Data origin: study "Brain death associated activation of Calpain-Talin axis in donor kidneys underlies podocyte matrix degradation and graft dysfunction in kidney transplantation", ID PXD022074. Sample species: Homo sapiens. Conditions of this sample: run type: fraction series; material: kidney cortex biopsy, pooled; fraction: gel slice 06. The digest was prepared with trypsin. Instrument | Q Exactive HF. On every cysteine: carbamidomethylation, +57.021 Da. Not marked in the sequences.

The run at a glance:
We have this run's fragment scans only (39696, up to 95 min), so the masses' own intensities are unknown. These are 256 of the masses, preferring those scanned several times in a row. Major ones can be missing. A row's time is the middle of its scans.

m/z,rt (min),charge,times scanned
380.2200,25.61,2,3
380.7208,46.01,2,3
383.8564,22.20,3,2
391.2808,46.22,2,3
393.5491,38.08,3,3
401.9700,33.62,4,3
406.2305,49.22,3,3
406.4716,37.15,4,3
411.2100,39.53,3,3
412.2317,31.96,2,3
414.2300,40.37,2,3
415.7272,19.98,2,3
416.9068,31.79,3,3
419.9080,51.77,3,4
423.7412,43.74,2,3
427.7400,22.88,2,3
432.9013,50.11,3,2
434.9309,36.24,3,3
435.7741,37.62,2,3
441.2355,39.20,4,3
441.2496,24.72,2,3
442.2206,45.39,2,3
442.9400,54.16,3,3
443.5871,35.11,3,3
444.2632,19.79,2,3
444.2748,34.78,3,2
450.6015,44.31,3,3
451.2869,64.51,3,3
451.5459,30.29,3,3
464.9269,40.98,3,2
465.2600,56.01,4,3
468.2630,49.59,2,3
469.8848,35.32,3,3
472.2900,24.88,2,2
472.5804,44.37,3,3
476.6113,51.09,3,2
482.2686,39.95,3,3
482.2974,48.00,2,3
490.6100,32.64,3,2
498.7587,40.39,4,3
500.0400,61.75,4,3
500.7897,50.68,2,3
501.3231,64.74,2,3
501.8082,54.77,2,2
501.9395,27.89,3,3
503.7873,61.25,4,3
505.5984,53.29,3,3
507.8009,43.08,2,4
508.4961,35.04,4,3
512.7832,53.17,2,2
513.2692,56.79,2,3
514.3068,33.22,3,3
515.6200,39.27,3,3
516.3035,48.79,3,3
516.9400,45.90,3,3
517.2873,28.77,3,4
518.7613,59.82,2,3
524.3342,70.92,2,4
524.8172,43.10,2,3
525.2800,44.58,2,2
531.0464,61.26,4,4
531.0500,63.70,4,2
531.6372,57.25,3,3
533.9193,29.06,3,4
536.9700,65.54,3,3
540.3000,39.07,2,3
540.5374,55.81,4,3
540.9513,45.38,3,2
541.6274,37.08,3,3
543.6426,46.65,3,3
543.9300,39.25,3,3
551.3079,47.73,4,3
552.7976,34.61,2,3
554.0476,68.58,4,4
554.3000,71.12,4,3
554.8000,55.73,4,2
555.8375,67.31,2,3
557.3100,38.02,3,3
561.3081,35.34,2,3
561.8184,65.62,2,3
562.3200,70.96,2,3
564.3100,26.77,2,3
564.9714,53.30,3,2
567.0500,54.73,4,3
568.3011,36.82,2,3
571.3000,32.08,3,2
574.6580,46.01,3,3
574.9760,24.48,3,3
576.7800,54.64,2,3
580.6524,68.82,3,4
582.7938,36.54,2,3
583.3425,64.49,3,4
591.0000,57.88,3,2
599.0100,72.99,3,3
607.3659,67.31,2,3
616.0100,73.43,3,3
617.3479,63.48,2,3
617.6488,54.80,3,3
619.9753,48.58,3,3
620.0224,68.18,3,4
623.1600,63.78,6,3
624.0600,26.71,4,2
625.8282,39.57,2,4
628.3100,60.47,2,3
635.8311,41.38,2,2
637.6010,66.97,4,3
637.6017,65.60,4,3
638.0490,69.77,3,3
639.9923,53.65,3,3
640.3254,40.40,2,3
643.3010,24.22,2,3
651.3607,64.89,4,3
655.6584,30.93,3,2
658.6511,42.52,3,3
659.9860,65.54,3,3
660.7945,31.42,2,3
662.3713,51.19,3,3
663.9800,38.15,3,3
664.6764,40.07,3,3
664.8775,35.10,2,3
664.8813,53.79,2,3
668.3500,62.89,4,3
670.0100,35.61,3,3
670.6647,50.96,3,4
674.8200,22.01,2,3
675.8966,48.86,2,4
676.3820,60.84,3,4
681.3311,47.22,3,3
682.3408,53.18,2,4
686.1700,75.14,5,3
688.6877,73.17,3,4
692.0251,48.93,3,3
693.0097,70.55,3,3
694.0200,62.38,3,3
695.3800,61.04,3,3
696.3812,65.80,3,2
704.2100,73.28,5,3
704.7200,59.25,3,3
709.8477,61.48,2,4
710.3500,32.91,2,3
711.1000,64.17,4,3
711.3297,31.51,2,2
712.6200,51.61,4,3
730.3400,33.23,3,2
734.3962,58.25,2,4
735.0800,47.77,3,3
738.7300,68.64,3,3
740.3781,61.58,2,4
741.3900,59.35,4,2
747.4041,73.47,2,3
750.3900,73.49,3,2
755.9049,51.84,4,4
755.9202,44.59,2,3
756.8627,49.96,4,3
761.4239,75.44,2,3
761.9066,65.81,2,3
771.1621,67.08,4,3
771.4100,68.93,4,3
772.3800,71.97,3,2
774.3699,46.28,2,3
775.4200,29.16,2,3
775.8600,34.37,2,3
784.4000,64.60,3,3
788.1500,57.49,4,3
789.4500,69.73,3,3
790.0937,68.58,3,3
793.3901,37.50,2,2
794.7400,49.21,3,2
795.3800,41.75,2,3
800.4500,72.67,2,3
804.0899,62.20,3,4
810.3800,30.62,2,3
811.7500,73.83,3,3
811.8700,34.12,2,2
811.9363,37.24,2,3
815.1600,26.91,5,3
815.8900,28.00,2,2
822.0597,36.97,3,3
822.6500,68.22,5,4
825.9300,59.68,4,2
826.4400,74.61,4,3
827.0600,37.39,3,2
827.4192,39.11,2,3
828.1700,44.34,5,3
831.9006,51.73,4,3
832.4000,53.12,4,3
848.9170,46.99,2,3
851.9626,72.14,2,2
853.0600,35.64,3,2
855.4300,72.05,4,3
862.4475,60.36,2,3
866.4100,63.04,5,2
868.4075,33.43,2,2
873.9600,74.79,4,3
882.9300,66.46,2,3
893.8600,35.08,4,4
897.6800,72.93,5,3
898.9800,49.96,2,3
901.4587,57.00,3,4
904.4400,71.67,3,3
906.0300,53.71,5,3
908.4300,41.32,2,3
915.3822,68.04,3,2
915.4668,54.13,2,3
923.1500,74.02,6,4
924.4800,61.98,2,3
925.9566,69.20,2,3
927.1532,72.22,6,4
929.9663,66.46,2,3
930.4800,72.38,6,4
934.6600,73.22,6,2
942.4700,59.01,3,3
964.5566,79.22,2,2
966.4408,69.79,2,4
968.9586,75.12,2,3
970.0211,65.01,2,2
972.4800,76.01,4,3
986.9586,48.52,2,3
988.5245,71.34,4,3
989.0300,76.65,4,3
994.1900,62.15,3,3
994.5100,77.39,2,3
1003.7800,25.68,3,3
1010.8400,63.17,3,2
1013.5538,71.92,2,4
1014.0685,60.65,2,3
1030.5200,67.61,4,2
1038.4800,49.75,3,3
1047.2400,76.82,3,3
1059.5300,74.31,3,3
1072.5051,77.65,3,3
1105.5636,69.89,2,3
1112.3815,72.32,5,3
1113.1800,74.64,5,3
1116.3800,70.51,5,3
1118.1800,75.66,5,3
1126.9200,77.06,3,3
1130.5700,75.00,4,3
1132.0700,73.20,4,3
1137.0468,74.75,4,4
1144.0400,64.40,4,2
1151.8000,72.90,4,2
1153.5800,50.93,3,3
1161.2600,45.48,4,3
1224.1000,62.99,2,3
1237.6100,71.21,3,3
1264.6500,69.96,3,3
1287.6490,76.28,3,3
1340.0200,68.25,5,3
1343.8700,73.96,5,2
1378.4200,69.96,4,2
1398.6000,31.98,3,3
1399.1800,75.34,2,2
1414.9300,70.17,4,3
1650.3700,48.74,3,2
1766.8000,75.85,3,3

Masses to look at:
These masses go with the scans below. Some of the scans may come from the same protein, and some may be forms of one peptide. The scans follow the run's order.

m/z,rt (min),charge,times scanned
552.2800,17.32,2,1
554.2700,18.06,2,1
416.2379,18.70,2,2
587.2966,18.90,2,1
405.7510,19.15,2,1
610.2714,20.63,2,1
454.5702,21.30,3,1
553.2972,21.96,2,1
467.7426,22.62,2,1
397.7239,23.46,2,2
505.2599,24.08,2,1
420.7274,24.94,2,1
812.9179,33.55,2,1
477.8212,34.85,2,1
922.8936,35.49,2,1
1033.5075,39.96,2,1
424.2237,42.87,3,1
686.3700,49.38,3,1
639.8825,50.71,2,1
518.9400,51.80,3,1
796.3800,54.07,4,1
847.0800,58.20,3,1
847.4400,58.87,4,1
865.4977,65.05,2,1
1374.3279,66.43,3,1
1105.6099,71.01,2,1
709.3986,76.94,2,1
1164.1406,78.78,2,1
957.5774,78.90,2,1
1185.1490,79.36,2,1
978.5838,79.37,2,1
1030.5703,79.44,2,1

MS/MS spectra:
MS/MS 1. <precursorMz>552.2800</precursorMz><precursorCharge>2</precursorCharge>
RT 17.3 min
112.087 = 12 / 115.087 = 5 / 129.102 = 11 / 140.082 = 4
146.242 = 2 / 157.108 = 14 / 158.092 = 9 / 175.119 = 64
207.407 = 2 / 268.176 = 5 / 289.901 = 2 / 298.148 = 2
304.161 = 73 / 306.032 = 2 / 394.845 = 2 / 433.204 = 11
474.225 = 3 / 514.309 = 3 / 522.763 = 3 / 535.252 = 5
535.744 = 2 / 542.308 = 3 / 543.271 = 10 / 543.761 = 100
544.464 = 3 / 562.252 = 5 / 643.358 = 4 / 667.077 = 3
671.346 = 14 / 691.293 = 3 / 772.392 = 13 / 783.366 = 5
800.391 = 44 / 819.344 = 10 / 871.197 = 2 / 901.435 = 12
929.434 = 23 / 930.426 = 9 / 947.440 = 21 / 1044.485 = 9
Fragment assignments: 112.087 is imm. R-NH3; 157.108 is y1-H2O; 158.092 is y1-NH3; 175.119 is y1; 268.176 is b2-NH3; 304.161 is y2; 433.204 is y3; 474.225 is y7++; 514.309 is a4; 542.308 is b4; 543.271 is prec-H2O++; 543.761 is prec-NH3++; 562.252 is y4; 671.346 is b5; 691.293 is y5; 772.392 is a6; 783.366 is b6-NH3; 800.391 is b6; 819.344 is y6; 901.435 is a7; 929.434 is b7; 930.426 is y7-NH3; 947.440 is y7
First choice: RKQEEEER
Probability correct: 0.90
Next best: none in contention
From: Unconventional myosin-VI (MYO6, Q9UM54)

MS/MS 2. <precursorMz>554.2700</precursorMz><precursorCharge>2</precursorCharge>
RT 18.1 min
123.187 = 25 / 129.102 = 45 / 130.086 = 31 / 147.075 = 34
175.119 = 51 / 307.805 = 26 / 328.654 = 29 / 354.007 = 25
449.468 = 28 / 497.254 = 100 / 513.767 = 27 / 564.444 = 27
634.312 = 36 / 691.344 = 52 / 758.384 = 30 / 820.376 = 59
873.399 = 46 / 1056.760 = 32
Fragment assignments: 147.075 is a2; 175.119 is y1; 497.254 is y4; 634.312 is y5; 820.376 is y7
First choice: SSLEGHGQHR
Probability correct: 0.99
Next best: none in contention
From: FERM, ARHGEF and pleckstrin domain-containing protein 2 (FARP2, O94887)

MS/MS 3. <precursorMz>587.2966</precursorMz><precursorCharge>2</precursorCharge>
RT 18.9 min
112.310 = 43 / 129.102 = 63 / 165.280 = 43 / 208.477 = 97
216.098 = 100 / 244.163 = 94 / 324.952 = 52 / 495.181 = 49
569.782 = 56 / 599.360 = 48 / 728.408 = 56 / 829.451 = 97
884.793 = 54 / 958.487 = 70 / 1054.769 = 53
Fragment assignments: 129.102 is y1-H2O; 216.098 is b2; 244.163 is y2; 599.360 is y5; 728.408 is y6; 829.451 is y7; 958.487 is y8
First choice: NTETEQRAPK
Probability correct: 0.99
Next best: none in contention
From: Unconventional myosin-VI (MYO6, Q9UM54)

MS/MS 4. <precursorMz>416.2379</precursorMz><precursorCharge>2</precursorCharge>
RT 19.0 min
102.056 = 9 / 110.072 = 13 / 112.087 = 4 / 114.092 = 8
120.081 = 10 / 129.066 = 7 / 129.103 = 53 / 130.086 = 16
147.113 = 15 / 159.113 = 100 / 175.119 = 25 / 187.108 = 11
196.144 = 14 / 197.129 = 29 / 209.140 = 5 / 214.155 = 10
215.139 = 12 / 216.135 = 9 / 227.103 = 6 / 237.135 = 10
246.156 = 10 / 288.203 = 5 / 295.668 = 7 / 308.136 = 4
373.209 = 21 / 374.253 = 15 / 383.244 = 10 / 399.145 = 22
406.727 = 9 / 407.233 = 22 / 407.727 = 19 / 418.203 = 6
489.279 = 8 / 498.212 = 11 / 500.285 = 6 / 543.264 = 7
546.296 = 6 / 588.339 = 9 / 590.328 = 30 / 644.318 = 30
Fragment assignments: 112.087 is imm. R-NH3; 175.119 is y1; 214.155 is a2; 246.156 is y2; 295.668 is y5++; 374.253 is y3; 407.233 is prec-H2O++; 407.727 is prec-NH3++; 489.279 is y4; 590.328 is y5
First choice: QITDKAR
Probability correct: 0.99
Next best: none in contention
From: Splicing factor 3B subunit 1 (SF3B1, O75533)

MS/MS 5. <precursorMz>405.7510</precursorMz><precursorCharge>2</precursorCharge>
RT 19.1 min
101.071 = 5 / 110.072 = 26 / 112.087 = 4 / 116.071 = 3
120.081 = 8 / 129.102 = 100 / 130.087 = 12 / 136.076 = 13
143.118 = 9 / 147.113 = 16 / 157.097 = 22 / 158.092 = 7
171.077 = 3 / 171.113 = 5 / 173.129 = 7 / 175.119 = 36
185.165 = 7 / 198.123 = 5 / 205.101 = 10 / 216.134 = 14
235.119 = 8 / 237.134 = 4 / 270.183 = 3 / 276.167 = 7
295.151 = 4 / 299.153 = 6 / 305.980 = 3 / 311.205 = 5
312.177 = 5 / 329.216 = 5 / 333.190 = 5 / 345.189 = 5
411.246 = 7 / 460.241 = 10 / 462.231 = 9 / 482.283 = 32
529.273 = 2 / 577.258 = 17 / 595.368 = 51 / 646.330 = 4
Fragment assignments: 110.072 is imm. H; 112.087 is imm. R-NH3; 158.092 is y1-NH3; 175.119 is y1; 198.123 is b2-H2O; 216.134 is b2; 295.151 is y2-NH3; 311.205 is b3-H2O; 312.177 is y2; 329.216 is b3; 411.246 is y3; 482.283 is y4; 595.368 is y5
First choice: SKLAVHR
Probability correct: 0.99
Next best: none in contention
From: Unconventional myosin-VI (MYO6, Q9UM54)

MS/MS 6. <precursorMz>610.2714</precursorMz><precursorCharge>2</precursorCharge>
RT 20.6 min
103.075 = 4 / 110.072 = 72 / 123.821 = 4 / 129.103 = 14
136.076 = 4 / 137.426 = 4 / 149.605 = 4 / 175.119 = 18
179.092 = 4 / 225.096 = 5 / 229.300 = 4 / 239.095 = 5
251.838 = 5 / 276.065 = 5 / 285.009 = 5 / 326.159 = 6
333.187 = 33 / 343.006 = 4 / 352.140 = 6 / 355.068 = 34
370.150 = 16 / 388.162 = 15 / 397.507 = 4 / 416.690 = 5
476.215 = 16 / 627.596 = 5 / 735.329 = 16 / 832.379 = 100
Fragment assignments: 110.072 is imm. H; 136.076 is imm. Y; 175.119 is y1; 225.096 is SH internal; 333.187 is y3; 370.150 is b3-H2O; 388.162 is b3; 416.690 is y8++; 476.215 is y9-H2O++; 735.329 is y7; 832.379 is y8
First choice: YSHPGETDGTR
Probability correct: 0.90
Next best: none in contention
From: Protein mono-ADP-ribosyltransferase PARP4 (PARP4, Q9UKK3)

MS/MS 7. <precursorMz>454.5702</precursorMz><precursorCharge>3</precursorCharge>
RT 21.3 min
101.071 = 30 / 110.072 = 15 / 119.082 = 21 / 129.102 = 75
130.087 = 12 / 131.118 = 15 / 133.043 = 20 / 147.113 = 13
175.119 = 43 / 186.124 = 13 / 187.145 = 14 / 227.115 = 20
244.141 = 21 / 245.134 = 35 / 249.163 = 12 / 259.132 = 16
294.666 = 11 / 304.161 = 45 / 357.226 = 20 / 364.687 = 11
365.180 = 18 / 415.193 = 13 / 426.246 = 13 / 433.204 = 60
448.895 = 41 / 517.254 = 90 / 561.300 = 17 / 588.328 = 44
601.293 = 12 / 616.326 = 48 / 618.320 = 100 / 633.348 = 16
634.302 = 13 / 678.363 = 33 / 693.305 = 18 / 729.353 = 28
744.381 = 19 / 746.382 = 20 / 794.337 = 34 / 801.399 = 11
Fragment assignments: 101.071 is imm. Q; 133.043 is imm. C(cam); 175.119 is y1; 186.124 is GK internal; 227.115 is b2-NH3; 244.141 is b2; 259.132 is b4++; 304.161 is y2; 357.226 is b3; 364.687 is y6-H2O++; 365.180 is y6-NH3++; 415.193 is y3-H2O; 433.204 is y3; 448.895 is prec-NH3+++; 517.254 is b4; 561.300 is y4; 588.328 is a5; 601.293 is y5-NH3; 616.326 is b5; 618.320 is y5; 729.353 is y6-NH3; 744.381 is b6; 746.382 is y6; 801.399 is b7
First choice: SRICVQGKEER
Probability correct: 0.99
Next best: none in contention
From: Unconventional myosin-VI (MYO6, Q9UM54)

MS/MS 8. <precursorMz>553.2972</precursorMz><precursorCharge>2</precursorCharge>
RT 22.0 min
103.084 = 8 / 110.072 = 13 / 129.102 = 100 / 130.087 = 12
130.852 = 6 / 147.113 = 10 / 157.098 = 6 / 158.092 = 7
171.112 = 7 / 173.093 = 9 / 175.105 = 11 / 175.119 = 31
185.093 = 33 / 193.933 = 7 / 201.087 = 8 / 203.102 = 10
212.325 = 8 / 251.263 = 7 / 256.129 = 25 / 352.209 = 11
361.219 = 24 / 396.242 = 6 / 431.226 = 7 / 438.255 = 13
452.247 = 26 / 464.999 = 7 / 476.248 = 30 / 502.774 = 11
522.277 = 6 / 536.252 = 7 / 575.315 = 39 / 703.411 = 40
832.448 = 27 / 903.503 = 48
Fragment assignments: 158.092 is y1-NH3; 173.093 is TA internal; 175.105 is a2; 175.119 is y1; 185.093 is b2-H2O; 201.087 is AE internal; 203.102 is b2; 256.129 is b3-H2O; 352.209 is y6++; 361.219 is y3; 452.247 is y8++; 476.248 is y4; 502.774 is y9++; 575.315 is y5; 703.411 is y6; 832.448 is y7; 903.503 is y8
First choice: TTAEKVDSVR
Probability correct: 0.99
Next best: none in contention
From: Paired amphipathic helix protein Sin3a (SIN3A, Q96ST3)

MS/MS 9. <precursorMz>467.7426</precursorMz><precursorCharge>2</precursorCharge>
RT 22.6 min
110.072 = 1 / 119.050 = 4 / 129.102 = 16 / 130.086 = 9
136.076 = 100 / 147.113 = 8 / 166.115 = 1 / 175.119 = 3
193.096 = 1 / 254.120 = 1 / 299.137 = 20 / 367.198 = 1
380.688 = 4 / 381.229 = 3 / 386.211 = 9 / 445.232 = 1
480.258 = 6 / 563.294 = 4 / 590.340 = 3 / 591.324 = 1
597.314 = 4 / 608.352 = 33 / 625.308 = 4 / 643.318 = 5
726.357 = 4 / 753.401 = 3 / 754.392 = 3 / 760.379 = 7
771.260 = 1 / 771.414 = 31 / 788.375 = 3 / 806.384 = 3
Fragment assignments: 175.119 is y1; 380.688 is b7++; 760.379 is b7; 788.375 is y7-H2O; 806.384 is y7
First choice: KGACEITR
Probability correct: 0.40
Next best: KKEEMNR (0.10)
From: Nuclear receptor subfamily 1 group I member 2 (NR1I2, O75469), if the peptide is right

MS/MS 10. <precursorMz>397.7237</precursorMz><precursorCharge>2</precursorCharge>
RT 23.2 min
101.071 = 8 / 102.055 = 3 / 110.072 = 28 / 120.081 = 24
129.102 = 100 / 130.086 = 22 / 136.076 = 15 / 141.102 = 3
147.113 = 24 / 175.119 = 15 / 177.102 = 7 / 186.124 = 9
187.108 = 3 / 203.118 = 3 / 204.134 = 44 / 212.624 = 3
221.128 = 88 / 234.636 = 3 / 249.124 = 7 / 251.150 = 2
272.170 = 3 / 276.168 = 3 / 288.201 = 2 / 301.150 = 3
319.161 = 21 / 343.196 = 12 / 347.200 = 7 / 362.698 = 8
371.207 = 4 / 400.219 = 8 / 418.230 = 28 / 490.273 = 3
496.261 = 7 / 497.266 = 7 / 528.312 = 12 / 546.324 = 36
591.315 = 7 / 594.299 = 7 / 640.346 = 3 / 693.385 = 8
Fragment assignments: 120.081 is imm. F; 129.102 is y1-H2O; 130.086 is y1-NH3; 147.113 is y1; 186.124 is y2-H2O; 187.108 is y2-NH3; 204.134 is y2; 221.128 is a2; 249.124 is b2; 276.168 is FK internal; 301.150 is y3-H2O; 319.161 is y3; 343.196 is KVD internal; 347.200 is y6++; 400.219 is y4-H2O; 418.230 is y4; 528.312 is y5-H2O; 546.324 is y5; 591.315 is b5
First choice: TFKVDGK
Probability correct: 0.99
Next best: none in contention
From: LIM and calponin homology domains-containing protein 1 (LIMCH1, Q9UPQ0) (or a close relative)

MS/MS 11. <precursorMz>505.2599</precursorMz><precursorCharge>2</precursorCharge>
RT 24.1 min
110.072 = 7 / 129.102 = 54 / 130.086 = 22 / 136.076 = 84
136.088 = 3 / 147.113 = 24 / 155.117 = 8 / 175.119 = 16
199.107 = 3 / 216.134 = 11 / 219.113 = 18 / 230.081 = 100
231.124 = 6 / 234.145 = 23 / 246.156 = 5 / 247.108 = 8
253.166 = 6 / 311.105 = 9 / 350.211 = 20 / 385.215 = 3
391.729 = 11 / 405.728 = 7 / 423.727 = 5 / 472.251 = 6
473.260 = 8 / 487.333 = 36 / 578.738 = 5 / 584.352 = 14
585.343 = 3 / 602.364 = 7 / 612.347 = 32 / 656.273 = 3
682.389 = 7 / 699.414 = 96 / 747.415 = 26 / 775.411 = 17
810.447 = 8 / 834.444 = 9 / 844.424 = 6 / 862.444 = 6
Fragment assignments: 136.076 is imm. Y; 175.119 is y1; 246.156 is y2; 247.108 is b2-CH4SO; 311.105 is b2; 350.211 is y6++; 391.729 is y7-CH4SO++; 423.727 is y7++; 473.260 is prec-CH4SO++; 487.333 is y4; 584.352 is y5-H2O; 602.364 is y5; 682.389 is y6-NH3; 699.414 is y6
First choice: YM(ox)PDKLAR
Probability correct: 0.99
Next best: none in contention
From: Unconventional myosin-VI (MYO6, Q9UM54)

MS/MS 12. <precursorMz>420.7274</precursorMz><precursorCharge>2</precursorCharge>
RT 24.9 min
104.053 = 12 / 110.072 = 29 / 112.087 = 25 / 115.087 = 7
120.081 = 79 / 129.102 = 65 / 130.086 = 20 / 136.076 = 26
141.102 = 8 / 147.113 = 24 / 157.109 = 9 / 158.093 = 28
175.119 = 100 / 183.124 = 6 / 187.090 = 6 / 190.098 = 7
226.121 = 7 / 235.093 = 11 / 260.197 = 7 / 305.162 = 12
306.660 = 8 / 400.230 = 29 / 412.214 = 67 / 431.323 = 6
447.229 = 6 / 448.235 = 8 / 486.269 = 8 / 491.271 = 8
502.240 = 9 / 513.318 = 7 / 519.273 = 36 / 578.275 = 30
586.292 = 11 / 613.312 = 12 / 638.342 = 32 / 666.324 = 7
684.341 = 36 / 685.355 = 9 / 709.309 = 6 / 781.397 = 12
Fragment assignments: 112.087 is imm. R-NH3; 120.081 is imm. F; 136.076 is imm. Y; 157.109 is y1-H2O; 158.093 is y1-NH3; 175.119 is y1; 305.162 is y2-NH3; 412.214 is prec-NH3++; 448.235 is b4; 491.271 is a5; 502.240 is b5-NH3; 519.273 is b5; 613.312 is y5; 638.342 is a6; 666.324 is b6; 684.341 is y6
First choice: RAGYAFR
Probability correct: 0.99
Next best: none in contention
From: Unconventional myosin-Ib (MYO1B, O43795)

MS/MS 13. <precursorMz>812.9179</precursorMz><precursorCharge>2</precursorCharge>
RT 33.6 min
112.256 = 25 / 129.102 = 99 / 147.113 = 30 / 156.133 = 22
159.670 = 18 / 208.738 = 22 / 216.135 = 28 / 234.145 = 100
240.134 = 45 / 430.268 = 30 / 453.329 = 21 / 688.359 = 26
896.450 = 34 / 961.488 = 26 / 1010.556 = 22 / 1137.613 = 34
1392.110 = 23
Fragment assignments: 129.102 is y1-H2O; 147.113 is y1; 216.135 is y2-H2O; 234.145 is y2; 240.134 is b3-H2O; 430.268 is y4; 688.359 is y7; 896.450 is y9; 1137.613 is y12
First choice: GSLTEGALAHSGNPVSK
Probability correct: 0.90
Next best: none in contention
From: LIM and calponin homology domains-containing protein 1 (LIMCH1, Q9UPQ0)

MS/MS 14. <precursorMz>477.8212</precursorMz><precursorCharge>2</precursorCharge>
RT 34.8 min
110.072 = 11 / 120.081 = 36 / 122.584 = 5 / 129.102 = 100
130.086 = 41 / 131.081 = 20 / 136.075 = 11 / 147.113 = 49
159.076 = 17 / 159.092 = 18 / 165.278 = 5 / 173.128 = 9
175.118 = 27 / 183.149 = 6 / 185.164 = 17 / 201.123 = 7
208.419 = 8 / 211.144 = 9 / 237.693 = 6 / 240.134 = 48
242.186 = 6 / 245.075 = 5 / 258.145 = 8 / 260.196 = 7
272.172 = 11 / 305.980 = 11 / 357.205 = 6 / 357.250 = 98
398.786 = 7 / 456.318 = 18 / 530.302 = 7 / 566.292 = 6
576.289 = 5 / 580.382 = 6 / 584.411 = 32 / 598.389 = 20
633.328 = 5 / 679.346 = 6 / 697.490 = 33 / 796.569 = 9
Fragment assignments: 129.102 is y1-H2O; 130.086 is y1-NH3; 131.081 is a2; 147.113 is y1; 159.076 is b2; 173.128 is TV-CO internal; 183.149 is PL-CO internal; 201.123 is TV internal; 211.144 is PL internal; 240.134 is b3-H2O; 242.186 is y2-H2O; 258.145 is b3; 260.196 is y2; 357.250 is y3; 398.786 is y7++; 456.318 is y4; 580.382 is b6-H2O; 584.411 is y5; 598.389 is b6; 697.490 is y6; 796.569 is y7
First choice: GTVIKVPLK
Probability correct: 0.99
Next best: none in contention
From: Unconventional myosin-VI (MYO6, Q9UM54)

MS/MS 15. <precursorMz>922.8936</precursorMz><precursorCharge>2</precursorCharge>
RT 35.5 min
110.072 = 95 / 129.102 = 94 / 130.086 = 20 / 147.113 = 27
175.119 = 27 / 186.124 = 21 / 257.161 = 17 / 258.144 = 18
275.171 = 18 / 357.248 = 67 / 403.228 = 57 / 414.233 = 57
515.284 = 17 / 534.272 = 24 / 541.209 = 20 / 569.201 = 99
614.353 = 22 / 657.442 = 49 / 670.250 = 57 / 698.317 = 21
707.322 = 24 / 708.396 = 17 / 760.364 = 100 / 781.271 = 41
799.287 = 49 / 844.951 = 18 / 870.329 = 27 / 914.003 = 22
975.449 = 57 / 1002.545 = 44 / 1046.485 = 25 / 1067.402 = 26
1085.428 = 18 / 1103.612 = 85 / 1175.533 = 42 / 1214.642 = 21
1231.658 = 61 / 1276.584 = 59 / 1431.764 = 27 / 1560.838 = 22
Fragment assignments: 110.072 is imm. H; 129.102 is y1-H2O; 130.086 is y1-NH3; 147.113 is y1; 257.161 is y2-H2O; 258.144 is y2-NH3; 275.171 is y2; 403.228 is y4; 534.272 is y5; 541.209 is a4; 569.201 is b4; 670.250 is b5; 698.317 is y14-H2O++; 707.322 is y14++; 760.364 is y7; 781.271 is b6-H2O; 799.287 is b6; 870.329 is b7; 975.449 is y10; 1046.485 is y11; 1067.402 is b10-H2O; 1085.428 is b10; 1175.533 is y12; 1276.584 is y13
First choice: (ac)-MEEHTEAGSAPEMGAQK
Probability correct: 0.99
Next best: none in contention
From: Sodium/glucose cotransporter 2 (SLC5A2, P31639)

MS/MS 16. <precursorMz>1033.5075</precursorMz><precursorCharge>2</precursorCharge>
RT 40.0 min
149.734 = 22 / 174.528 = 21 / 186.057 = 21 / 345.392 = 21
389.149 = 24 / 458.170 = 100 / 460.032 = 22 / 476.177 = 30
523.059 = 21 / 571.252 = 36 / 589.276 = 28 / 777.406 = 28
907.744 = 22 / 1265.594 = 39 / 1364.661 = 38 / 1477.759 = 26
Fragment assignments: 389.149 is b3; 458.170 is b4-H2O; 476.177 is b4; 571.252 is b5-H2O; 777.406 is y7; 1265.594 is y13; 1364.661 is y14; 1477.759 is y15
First choice: (ac)-MSQSIIVSGESGAGKTENTK
Probability correct: 0.40
Next best: none in contention
From: Unconventional myosin-VI (MYO6, Q9UM54), if the peptide is right

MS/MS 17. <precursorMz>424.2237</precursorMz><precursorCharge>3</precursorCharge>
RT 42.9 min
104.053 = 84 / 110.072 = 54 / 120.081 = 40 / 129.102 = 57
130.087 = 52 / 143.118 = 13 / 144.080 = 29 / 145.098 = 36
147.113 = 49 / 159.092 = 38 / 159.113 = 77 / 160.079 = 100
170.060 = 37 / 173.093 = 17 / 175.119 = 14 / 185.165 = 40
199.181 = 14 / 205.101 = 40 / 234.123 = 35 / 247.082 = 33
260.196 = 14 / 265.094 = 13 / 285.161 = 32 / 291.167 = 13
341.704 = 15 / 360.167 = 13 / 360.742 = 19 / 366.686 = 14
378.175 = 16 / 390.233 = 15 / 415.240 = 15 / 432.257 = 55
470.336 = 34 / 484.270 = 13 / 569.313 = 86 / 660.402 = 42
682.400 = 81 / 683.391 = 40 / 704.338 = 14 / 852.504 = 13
Fragment assignments: 104.053 is imm. M; 110.072 is imm. H; 175.119 is y1; 205.101 is a2; 285.161 is y5++; 341.704 is y6++; 432.257 is y4; 484.270 is y9++; 569.313 is y5; 682.400 is y6; 852.504 is y8
First choice: MTADGILHTVGR
Probability correct: 0.99
Next best: none in contention
From: Solute carrier family 22 member 11 (SLC22A11, Q9NSA0)

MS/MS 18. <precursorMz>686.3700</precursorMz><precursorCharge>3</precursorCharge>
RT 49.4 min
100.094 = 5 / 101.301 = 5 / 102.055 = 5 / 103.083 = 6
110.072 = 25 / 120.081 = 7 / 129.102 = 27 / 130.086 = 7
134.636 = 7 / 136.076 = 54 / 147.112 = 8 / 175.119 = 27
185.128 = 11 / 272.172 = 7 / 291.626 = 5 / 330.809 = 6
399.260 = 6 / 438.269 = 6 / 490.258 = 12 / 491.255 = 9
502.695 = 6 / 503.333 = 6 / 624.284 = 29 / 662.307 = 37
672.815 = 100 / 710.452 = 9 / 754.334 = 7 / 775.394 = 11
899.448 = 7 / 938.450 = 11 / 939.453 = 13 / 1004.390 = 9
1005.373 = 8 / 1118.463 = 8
Fragment assignments: 110.072 is imm. H; 175.119 is y1; 185.128 is b2; 399.260 is b4; 624.284 is y11++; 672.815 is y12++; 754.334 is y6
First choice: ALLTISIPPGPNQGPHQCR with an M+1 precursor
Probability correct: 0.90
Next best: none in contention
From: Solute carrier family 22 member 11 (SLC22A11, Q9NSA0)

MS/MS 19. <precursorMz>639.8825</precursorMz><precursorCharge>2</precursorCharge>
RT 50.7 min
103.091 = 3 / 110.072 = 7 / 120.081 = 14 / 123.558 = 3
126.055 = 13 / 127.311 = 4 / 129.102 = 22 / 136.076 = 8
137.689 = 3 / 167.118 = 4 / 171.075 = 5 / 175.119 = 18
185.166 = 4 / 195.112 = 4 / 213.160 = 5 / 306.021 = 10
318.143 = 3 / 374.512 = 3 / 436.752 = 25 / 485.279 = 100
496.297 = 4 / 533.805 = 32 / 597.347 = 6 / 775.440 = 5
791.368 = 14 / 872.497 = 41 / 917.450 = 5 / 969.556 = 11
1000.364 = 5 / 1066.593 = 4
Fragment assignments: 136.076 is imm. Y; 167.118 is PP-CO internal; 175.119 is y1; 185.166 is a2; 195.112 is PP internal; 213.160 is b2; 436.752 is y8++; 485.279 is y9++; 533.805 is y10++; 775.440 is y7; 872.497 is y8; 969.556 is y9; 1066.593 is y10
First choice: VLPPPAGYVPIR
Probability correct: 0.90
Next best: none in contention
From: Splicing factor 3B subunit 1 (SF3B1, O75533)

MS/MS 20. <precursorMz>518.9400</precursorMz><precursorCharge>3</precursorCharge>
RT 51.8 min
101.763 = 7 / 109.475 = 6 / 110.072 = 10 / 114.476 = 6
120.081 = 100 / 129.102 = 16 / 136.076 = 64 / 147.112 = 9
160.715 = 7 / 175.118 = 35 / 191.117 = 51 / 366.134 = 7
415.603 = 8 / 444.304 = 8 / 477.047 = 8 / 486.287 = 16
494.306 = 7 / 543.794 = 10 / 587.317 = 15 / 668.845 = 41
Fragment assignments: 120.081 is imm. F; 136.076 is imm. Y; 175.118 is y1; 191.117 is a2; 444.304 is y3; 486.287 is y8++; 543.794 is y9++; 587.317 is y10++; 668.845 is y11++
First choice: AFYSDVIAEDLRR
Probability correct: 0.90
Next best: none in contention
From: Solute carrier family 12 member 3 (SLC12A3, P55017)

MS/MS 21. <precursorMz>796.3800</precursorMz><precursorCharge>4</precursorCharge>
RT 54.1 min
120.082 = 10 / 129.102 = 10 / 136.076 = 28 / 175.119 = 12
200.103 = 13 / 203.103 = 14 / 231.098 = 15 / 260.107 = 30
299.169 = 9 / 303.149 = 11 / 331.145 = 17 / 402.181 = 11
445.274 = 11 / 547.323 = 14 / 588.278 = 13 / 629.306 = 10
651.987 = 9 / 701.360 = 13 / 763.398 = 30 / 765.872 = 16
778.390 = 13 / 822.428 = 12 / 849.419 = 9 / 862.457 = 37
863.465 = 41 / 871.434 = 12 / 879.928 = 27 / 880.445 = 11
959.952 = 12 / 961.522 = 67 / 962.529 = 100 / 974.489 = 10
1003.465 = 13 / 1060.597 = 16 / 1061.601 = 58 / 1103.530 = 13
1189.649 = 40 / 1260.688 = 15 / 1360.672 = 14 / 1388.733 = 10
Fragment assignments: 120.082 is imm. F; 136.076 is imm. Y; 175.119 is y1; 588.278 is y4; 701.360 is y11++; 765.872 is y12++; 822.428 is y13++; 849.419 is b7; 871.434 is y14-NH3++; 879.928 is y14++; 959.952 is y15++; 1003.465 is y16++
First choice: YAELRDTINTSCDIELLAACREEFHR
Probability correct: 0.90
Next best: none in contention
From: Unconventional myosin-VI (MYO6, Q9UM54)

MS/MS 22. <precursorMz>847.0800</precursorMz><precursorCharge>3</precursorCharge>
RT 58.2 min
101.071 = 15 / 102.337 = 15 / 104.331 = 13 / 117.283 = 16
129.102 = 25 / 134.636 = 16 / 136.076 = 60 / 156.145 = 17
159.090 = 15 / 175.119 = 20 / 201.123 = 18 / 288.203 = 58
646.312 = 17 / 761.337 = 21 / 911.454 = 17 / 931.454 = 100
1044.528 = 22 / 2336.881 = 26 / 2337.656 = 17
Fragment assignments: 101.071 is imm. Q; 136.076 is imm. Y; 175.119 is y1; 201.123 is SL internal; 288.203 is y2; 646.312 is y5; 761.337 is y6; 931.454 is y8; 1044.528 is y9
First choice: NKSAQSLEYCAELLGLDQDDLR with an M+1 precursor
Probability correct: 0.85
Next best: N(deam)KSAQSLEYCAELLGLDQDDLR (0.05)
From: Unconventional myosin-VI (MYO6, Q9UM54)

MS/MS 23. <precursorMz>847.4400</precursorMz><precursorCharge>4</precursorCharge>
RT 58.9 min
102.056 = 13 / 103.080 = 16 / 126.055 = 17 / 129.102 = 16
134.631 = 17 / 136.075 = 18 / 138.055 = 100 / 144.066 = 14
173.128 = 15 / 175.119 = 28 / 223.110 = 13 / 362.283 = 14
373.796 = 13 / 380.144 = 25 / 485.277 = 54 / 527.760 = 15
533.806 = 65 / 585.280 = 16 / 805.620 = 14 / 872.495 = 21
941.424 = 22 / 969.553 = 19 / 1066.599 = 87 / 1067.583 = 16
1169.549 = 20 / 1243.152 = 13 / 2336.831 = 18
Relative to scan 19, this peptide measures about 2107.98 Da heavier. Recurring here: scan 19's y1, y8, y9, y9++, y10 and y10++.
Fragment assignments: 102.056 is imm. E; 136.075 is imm. Y; 175.119 is y1; 485.277 is y9++; 527.760 is b9++; 533.806 is y10++; 585.280 is b10++; 872.495 is y8; 941.424 is b8; 969.553 is y9; 1066.599 is y10; 1169.549 is b10
First choice: NRPLSDEELDAM(ox)FPEGYKVLPPPAGYVPIR
Probability correct: 0.60
Next best: none in contention
From: Splicing factor 3B subunit 1 (SF3B1, O75533), if the peptide is right

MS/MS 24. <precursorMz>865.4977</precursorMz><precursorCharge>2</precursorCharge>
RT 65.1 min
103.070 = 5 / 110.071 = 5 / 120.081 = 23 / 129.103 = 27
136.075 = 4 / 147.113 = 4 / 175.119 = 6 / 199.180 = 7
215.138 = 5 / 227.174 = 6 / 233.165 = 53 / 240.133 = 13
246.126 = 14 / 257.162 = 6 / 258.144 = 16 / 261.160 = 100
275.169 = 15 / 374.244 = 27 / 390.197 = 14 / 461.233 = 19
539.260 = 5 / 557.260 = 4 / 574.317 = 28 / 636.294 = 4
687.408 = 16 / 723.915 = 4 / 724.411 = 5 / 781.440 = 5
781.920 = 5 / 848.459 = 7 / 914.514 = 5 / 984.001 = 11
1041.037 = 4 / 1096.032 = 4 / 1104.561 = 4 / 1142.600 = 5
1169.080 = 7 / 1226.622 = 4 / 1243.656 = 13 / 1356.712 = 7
Fragment assignments: 120.081 is imm. F; 129.103 is y1-H2O; 147.113 is y1; 199.180 is LL-CO internal; 215.138 is LT internal; 227.174 is LL internal; 233.165 is a2; 257.162 is y2-H2O; 258.144 is y2-NH3; 261.160 is b2; 275.169 is y2; 374.244 is b3; 390.197 is y3; 461.233 is y4; 574.317 is y5; 687.408 is y6; 914.514 is y8; 1142.600 is y10; 1226.622 is y11-NH3; 1243.656 is y11
First choice: IFLLTNNNLLLADQK
Probability correct: 0.99
Next best: none in contention
From: Unconventional myosin-Ib (MYO1B, O43795)

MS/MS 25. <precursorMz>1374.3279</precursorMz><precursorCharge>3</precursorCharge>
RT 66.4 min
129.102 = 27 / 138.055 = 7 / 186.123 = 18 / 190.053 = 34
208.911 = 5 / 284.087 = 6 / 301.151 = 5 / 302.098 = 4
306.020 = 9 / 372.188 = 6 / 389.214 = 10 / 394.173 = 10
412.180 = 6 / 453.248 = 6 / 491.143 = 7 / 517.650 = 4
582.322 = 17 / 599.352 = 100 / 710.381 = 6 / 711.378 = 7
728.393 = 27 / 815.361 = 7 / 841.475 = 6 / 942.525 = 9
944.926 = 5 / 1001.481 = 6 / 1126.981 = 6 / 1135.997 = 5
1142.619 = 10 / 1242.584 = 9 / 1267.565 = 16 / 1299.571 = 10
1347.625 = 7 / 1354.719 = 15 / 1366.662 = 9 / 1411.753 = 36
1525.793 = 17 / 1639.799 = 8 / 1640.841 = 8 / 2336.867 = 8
Fragment assignments: 129.102 is y1-H2O; 186.123 is GK internal; 190.053 is b1; 284.087 is EDG-H2O internal; 301.151 is DGK internal; 302.098 is EDG internal; 372.188 is y3-NH3; 389.214 is y3; 453.248 is PLNQ internal; 491.143 is b4; 582.322 is y5-NH3; 599.352 is y5; 710.381 is y6-H2O; 728.393 is y6; 815.361 is b7; 841.475 is y7; 942.525 is y8; 1126.981 is b20-NH3++; 1242.584 is b11-CH4SO; 1354.719 is y12; 1411.753 is y13
First choice: (ac)-M(ox)EDGKPVWAPHPTDGFQM(ox)GNIVDIGPDSLTIEPLNQK
Probability correct: 0.90
Next best: none in contention
From: Unconventional myosin-VI (MYO6, Q9UM54)

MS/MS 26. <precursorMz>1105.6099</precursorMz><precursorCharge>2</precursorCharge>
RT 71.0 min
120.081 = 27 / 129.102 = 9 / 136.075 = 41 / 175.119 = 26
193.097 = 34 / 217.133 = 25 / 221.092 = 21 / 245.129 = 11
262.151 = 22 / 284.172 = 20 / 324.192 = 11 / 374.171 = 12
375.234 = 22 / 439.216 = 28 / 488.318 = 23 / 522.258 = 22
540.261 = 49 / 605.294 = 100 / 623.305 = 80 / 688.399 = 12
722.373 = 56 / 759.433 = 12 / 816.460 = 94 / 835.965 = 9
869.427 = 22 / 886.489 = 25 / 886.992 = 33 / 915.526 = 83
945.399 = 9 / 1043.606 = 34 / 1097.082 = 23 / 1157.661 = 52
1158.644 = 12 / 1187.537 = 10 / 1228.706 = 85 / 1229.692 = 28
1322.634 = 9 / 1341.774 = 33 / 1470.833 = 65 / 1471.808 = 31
Fragment assignments: 175.119 is y1; 245.129 is y2-NH3; 262.151 is y2; 324.192 is b3; 375.234 is y3; 439.216 is b4; 488.318 is y4; 522.258 is b5-H2O; 540.261 is b5; 623.305 is b6-H2O; 688.399 is y6; 722.373 is b7-H2O; 759.433 is y7; 816.460 is y8; 835.965 is y16++; 869.427 is b8; 886.489 is y17++; 886.992 is y17++ isotope; 915.526 is y9; 1043.606 is y10; 1097.082 is prec-NH3++; 1157.661 is y11; 1228.706 is y12; 1341.774 is y13; 1470.833 is y14
First choice: (pyro)-QLVDTTVELANKVGAAEIISR
Probability correct: 0.99
Next best: none in contention
From: Splicing factor 3B subunit 1 (SF3B1, O75533)

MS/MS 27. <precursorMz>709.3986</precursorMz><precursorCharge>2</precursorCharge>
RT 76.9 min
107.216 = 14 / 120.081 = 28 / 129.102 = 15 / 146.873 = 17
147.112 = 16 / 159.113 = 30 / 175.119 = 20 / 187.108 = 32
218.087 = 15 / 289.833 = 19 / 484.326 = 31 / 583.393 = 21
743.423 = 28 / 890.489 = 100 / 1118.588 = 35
Fragment assignments: 120.081 is imm. F; 159.113 is a2; 175.119 is y1; 187.108 is b2; 484.326 is y4; 583.393 is y5; 743.423 is y6; 890.489 is y7
First choice: SVLDLFCVPVLR
Probability correct: 0.99
Next best: none in contention
From: Solute carrier family 22 member 11 (SLC22A11, Q9NSA0)

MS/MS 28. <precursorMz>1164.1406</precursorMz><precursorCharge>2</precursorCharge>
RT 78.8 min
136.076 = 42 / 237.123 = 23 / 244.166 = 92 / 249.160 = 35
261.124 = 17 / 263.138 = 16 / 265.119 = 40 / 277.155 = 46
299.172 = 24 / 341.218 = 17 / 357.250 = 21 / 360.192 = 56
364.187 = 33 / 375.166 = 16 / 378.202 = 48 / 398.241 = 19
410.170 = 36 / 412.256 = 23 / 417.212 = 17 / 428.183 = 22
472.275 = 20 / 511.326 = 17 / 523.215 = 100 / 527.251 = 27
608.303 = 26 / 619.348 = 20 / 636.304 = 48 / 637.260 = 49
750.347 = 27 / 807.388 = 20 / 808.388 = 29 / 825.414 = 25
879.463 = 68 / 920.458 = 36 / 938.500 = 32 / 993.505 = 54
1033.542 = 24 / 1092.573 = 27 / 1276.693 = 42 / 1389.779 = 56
Fragment assignments: 136.076 is imm. Y; 237.123 is YT-CO internal; 244.166 is y2; 249.160 is a2; 261.124 is PY internal; 263.138 is YV internal; 265.119 is YT internal; 277.155 is b2; 299.172 is ANI internal; 341.218 is NIL internal; 357.250 is y3; 360.192 is b3-H2O; 364.187 is TYV internal; 375.166 is NPY internal; 378.202 is b3; 398.241 is VANI internal; 410.170 is YTY-H2O internal; 412.256 is ANIL internal; 428.183 is YTY internal; 472.275 is y4; 523.215 is PYFD internal; 527.251 is YTYV internal; 619.348 is y5; 636.304 is PYFDI internal; 808.388 is b7-NH3; 825.414 is b7; 879.463 is y7; 938.500 is b8; 993.505 is y8; 1092.573 is y9; 1276.693 is y11; 1389.779 is y12
First choice: IYTYVANILIAVNPYFDIPK
Probability correct: 0.99
Next best: none in contention
From: Unconventional myosin-VI (MYO6, Q9UM54)

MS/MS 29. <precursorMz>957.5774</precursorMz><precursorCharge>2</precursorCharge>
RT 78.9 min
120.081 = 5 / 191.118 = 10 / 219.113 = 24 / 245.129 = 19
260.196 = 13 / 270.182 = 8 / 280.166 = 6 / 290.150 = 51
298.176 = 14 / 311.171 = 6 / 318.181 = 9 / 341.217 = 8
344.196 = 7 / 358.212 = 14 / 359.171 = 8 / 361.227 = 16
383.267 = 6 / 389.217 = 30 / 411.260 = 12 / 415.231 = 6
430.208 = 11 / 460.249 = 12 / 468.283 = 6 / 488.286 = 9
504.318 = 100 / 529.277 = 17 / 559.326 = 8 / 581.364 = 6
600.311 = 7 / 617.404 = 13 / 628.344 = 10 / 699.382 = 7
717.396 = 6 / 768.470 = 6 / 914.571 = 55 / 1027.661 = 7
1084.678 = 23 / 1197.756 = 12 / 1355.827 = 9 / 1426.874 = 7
Fragment assignments: 120.081 is imm. F; 191.118 is a2; 219.113 is b2; 245.129 is PF internal; 260.196 is y2; 270.182 is AVV internal; 280.166 is IPS-H2O internal; 290.150 is b3; 298.176 is IPS internal; 318.181 is FAV internal; 341.217 is AVVA internal; 358.212 is LPF internal; 389.217 is b4; 411.260 is IPSL internal; 488.286 is b5; 504.318 is y4; 559.326 is b6; 617.404 is y5; 628.344 is b7-H2O; 699.382 is b8-H2O; 717.396 is b8; 914.571 is y8; 1027.661 is y9; 1084.678 is y10; 1197.756 is y11; 1355.827 is y13; 1426.874 is y14
First choice: AFAVVASALGIPSLLPFLK
Probability correct: 0.99
Next best: none in contention
From: Splicing factor 3B subunit 1 (SF3B1, O75533)

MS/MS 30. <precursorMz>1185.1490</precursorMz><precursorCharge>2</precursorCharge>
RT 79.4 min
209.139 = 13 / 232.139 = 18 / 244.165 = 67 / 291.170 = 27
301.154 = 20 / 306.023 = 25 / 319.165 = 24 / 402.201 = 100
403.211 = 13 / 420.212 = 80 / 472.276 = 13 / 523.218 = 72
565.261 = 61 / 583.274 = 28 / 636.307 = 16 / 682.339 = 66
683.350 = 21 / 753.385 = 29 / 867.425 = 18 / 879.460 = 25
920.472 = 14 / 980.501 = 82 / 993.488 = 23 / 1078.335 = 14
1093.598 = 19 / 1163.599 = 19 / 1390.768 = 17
Compared with scan 28, the neutral mass is about 42.02 Da heavier. Recurring here: that scan's y2, y4, y7 and y8. Moved by the same mass: scan 28's b2 to 319.165, b3 to 420.212, b7 to 867.425, b8 to 980.501.
Fragment assignments: 244.165 is y2; 291.170 is a2; 301.154 is b2-H2O; 319.165 is b2; 402.201 is b3-H2O; 420.212 is b3; 472.276 is y4; 523.218 is PYFD internal; 565.261 is b4-H2O; 583.274 is b4; 682.339 is b5; 753.385 is b6; 867.425 is b7; 879.460 is y7; 980.501 is b8; 993.488 is y8; 1093.598 is b9; 1163.599 is y10
First choice: (ac)-IYTYVANILIAVNPYFDIPK
Probability correct: 0.90
Next best: none in contention
From: Unconventional myosin-VI (MYO6, Q9UM54)

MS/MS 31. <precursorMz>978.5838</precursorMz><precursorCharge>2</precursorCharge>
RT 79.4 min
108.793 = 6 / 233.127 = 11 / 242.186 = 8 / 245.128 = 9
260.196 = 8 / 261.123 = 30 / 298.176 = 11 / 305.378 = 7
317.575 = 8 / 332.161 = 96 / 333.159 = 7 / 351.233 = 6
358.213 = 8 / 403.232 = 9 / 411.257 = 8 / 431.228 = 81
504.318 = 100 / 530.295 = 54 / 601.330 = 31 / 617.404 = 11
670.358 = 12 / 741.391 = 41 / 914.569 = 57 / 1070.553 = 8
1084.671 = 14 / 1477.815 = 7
Against scan 29, the neutral mass is about 42.01 Da heavier. Recurring here: scan 29's y2, y4, y5, y8 and y10. Shifted by that mass: that scan's b2 to 261.123, b3 to 332.161, b4 to 431.228, b5 to 530.295, b6 to 601.330.
Fragment assignments: 233.127 is a2; 242.186 is y2-H2O; 245.128 is PF internal; 260.196 is y2; 261.123 is b2; 298.176 is IPS internal; 332.161 is b3; 358.213 is LPF internal; 403.232 is a4; 411.257 is IPSL internal; 431.228 is b4; 504.318 is y4; 530.295 is b5; 601.330 is b6; 617.404 is y5; 670.358 is b7-H2O; 741.391 is b8-H2O; 914.569 is y8; 1084.671 is y10
First choice: (ac)-AFAVVASALGIPSLLPFLK
Probability correct: 0.90
Next best: none in contention
From: Splicing factor 3B subunit 1 (SF3B1, O75533)

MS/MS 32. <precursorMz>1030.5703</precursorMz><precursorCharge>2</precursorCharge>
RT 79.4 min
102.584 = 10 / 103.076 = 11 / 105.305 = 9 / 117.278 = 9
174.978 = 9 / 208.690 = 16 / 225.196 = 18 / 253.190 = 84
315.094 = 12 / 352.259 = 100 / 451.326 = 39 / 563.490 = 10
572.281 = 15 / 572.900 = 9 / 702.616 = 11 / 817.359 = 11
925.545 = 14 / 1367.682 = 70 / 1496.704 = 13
Fragment assignments: 225.196 is a2; 253.190 is b2; 352.259 is b3; 451.326 is b4; 572.281 is y4; 1367.682 is y11
First choice: (+26)-ILVVIEPLLIDEDYYAR
Probability correct: 0.40
Next best: none in contention
From: Splicing factor 3B subunit 1 (SF3B1, O75533), if the peptide is right

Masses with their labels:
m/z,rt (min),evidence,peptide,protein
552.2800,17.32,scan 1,RKQEEEER,MYO6
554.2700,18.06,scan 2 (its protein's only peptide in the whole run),SSLEGHGQHR,FARP2 (rests on one peptide)
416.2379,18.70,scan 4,QITDKAR,SF3B1
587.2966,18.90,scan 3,NTETEQRAPK,MYO6
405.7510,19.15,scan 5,SKLAVHR,MYO6
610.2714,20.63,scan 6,YSHPGETDGTR,PARP4
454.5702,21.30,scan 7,SRICVQGKEER,MYO6
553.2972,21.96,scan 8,TTAEKVDSVR,SIN3A
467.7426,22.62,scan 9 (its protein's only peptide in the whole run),KGACEITR (only a guess),"NR1I2, if the peptide is right (rests on one peptide)"
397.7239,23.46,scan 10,TFKVDGK,LIMCH1 (or a close relative)
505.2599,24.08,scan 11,YM(ox)PDKLAR,MYO6
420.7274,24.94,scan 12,RAGYAFR,MYO1B
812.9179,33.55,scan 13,GSLTEGALAHSGNPVSK,LIMCH1
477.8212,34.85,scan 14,GTVIKVPLK,MYO6
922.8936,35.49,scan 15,(ac)-MEEHTEAGSAPEMGAQK,SLC5A2
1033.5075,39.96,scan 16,(ac)-MSQSIIVSGESGAGKTENTK (only a guess),"MYO6, if the peptide is right"
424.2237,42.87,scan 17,MTADGILHTVGR,SLC22A11
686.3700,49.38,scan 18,ALLTISIPPGPNQGPHQCR with an M+1 precursor,SLC22A11
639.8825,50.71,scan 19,VLPPPAGYVPIR,SF3B1
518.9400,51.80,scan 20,AFYSDVIAEDLRR,SLC12A3
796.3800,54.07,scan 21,YAELRDTINTSCDIELLAACREEFHR,MYO6
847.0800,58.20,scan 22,NKSAQSLEYCAELLGLDQDDLR with an M+1 precursor,MYO6
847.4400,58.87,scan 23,NRPLSDEELDAM(ox)FPEGYKVLPPPAGYVPIR (uncertain),"SF3B1, if the peptide is right"
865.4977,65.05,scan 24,IFLLTNNNLLLADQK,MYO1B
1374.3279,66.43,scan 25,(ac)-M(ox)EDGKPVWAPHPTDGFQM(ox)GNIVDIGPDSLTIEPLNQK,MYO6
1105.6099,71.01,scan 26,(pyro)-QLVDTTVELANKVGAAEIISR,SF3B1
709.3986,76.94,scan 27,SVLDLFCVPVLR,SLC22A11
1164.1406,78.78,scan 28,IYTYVANILIAVNPYFDIPK,MYO6
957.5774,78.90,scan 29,AFAVVASALGIPSLLPFLK,SF3B1
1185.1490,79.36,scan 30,(ac)-IYTYVANILIAVNPYFDIPK,MYO6
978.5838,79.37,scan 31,(ac)-AFAVVASALGIPSLLPFLK,SF3B1
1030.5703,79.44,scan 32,(+26)-ILVVIEPLLIDEDYYAR (only a guess),"SF3B1, if the peptide is right"

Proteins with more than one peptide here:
- Scans 1, 3, 5, 7, 11, 14, 21, 22, 25, 28 and 30: 10 peptides of Unconventional myosin-VI (MYO6, Q9UM54). These scans cover residues 1-37, 86-105, 233-243, 366-387, 404-412, 563-569, 721-728, 964-971, 1091-1116 and 1132-1141 of its 1294 residues. Scan 16 may belong here too.
- Scans 4, 19, 26, 29 and 31: 4 peptides of Splicing factor 3B subunit 1 (SF3B1, O75533). These scans cover residues 414-425, 518-524, 631-649 and 832-852 of its 1304 residues. Scans 23 and 32 may belong here too.
- Scans 10 and 13: 2 peptides of LIM and calponin homology domains-containing protein 1 (LIMCH1, Q9UPQ0). These scans cover residues 553-559 and 897-913 of its 1083 residues. 1 of the peptides could also come from a close relative.
- Scans 12 and 24: 2 peptides of Unconventional myosin-Ib (MYO1B, O43795). These scans cover residues 629-635 and 1007-1021 of its 1136 residues.
- Scans 17, 18 and 27: 3 peptides of Solute carrier family 22 member 11 (SLC22A11, Q9NSA0). These scans cover residues 68-86, 332-343 and 462-473 of its 550 residues.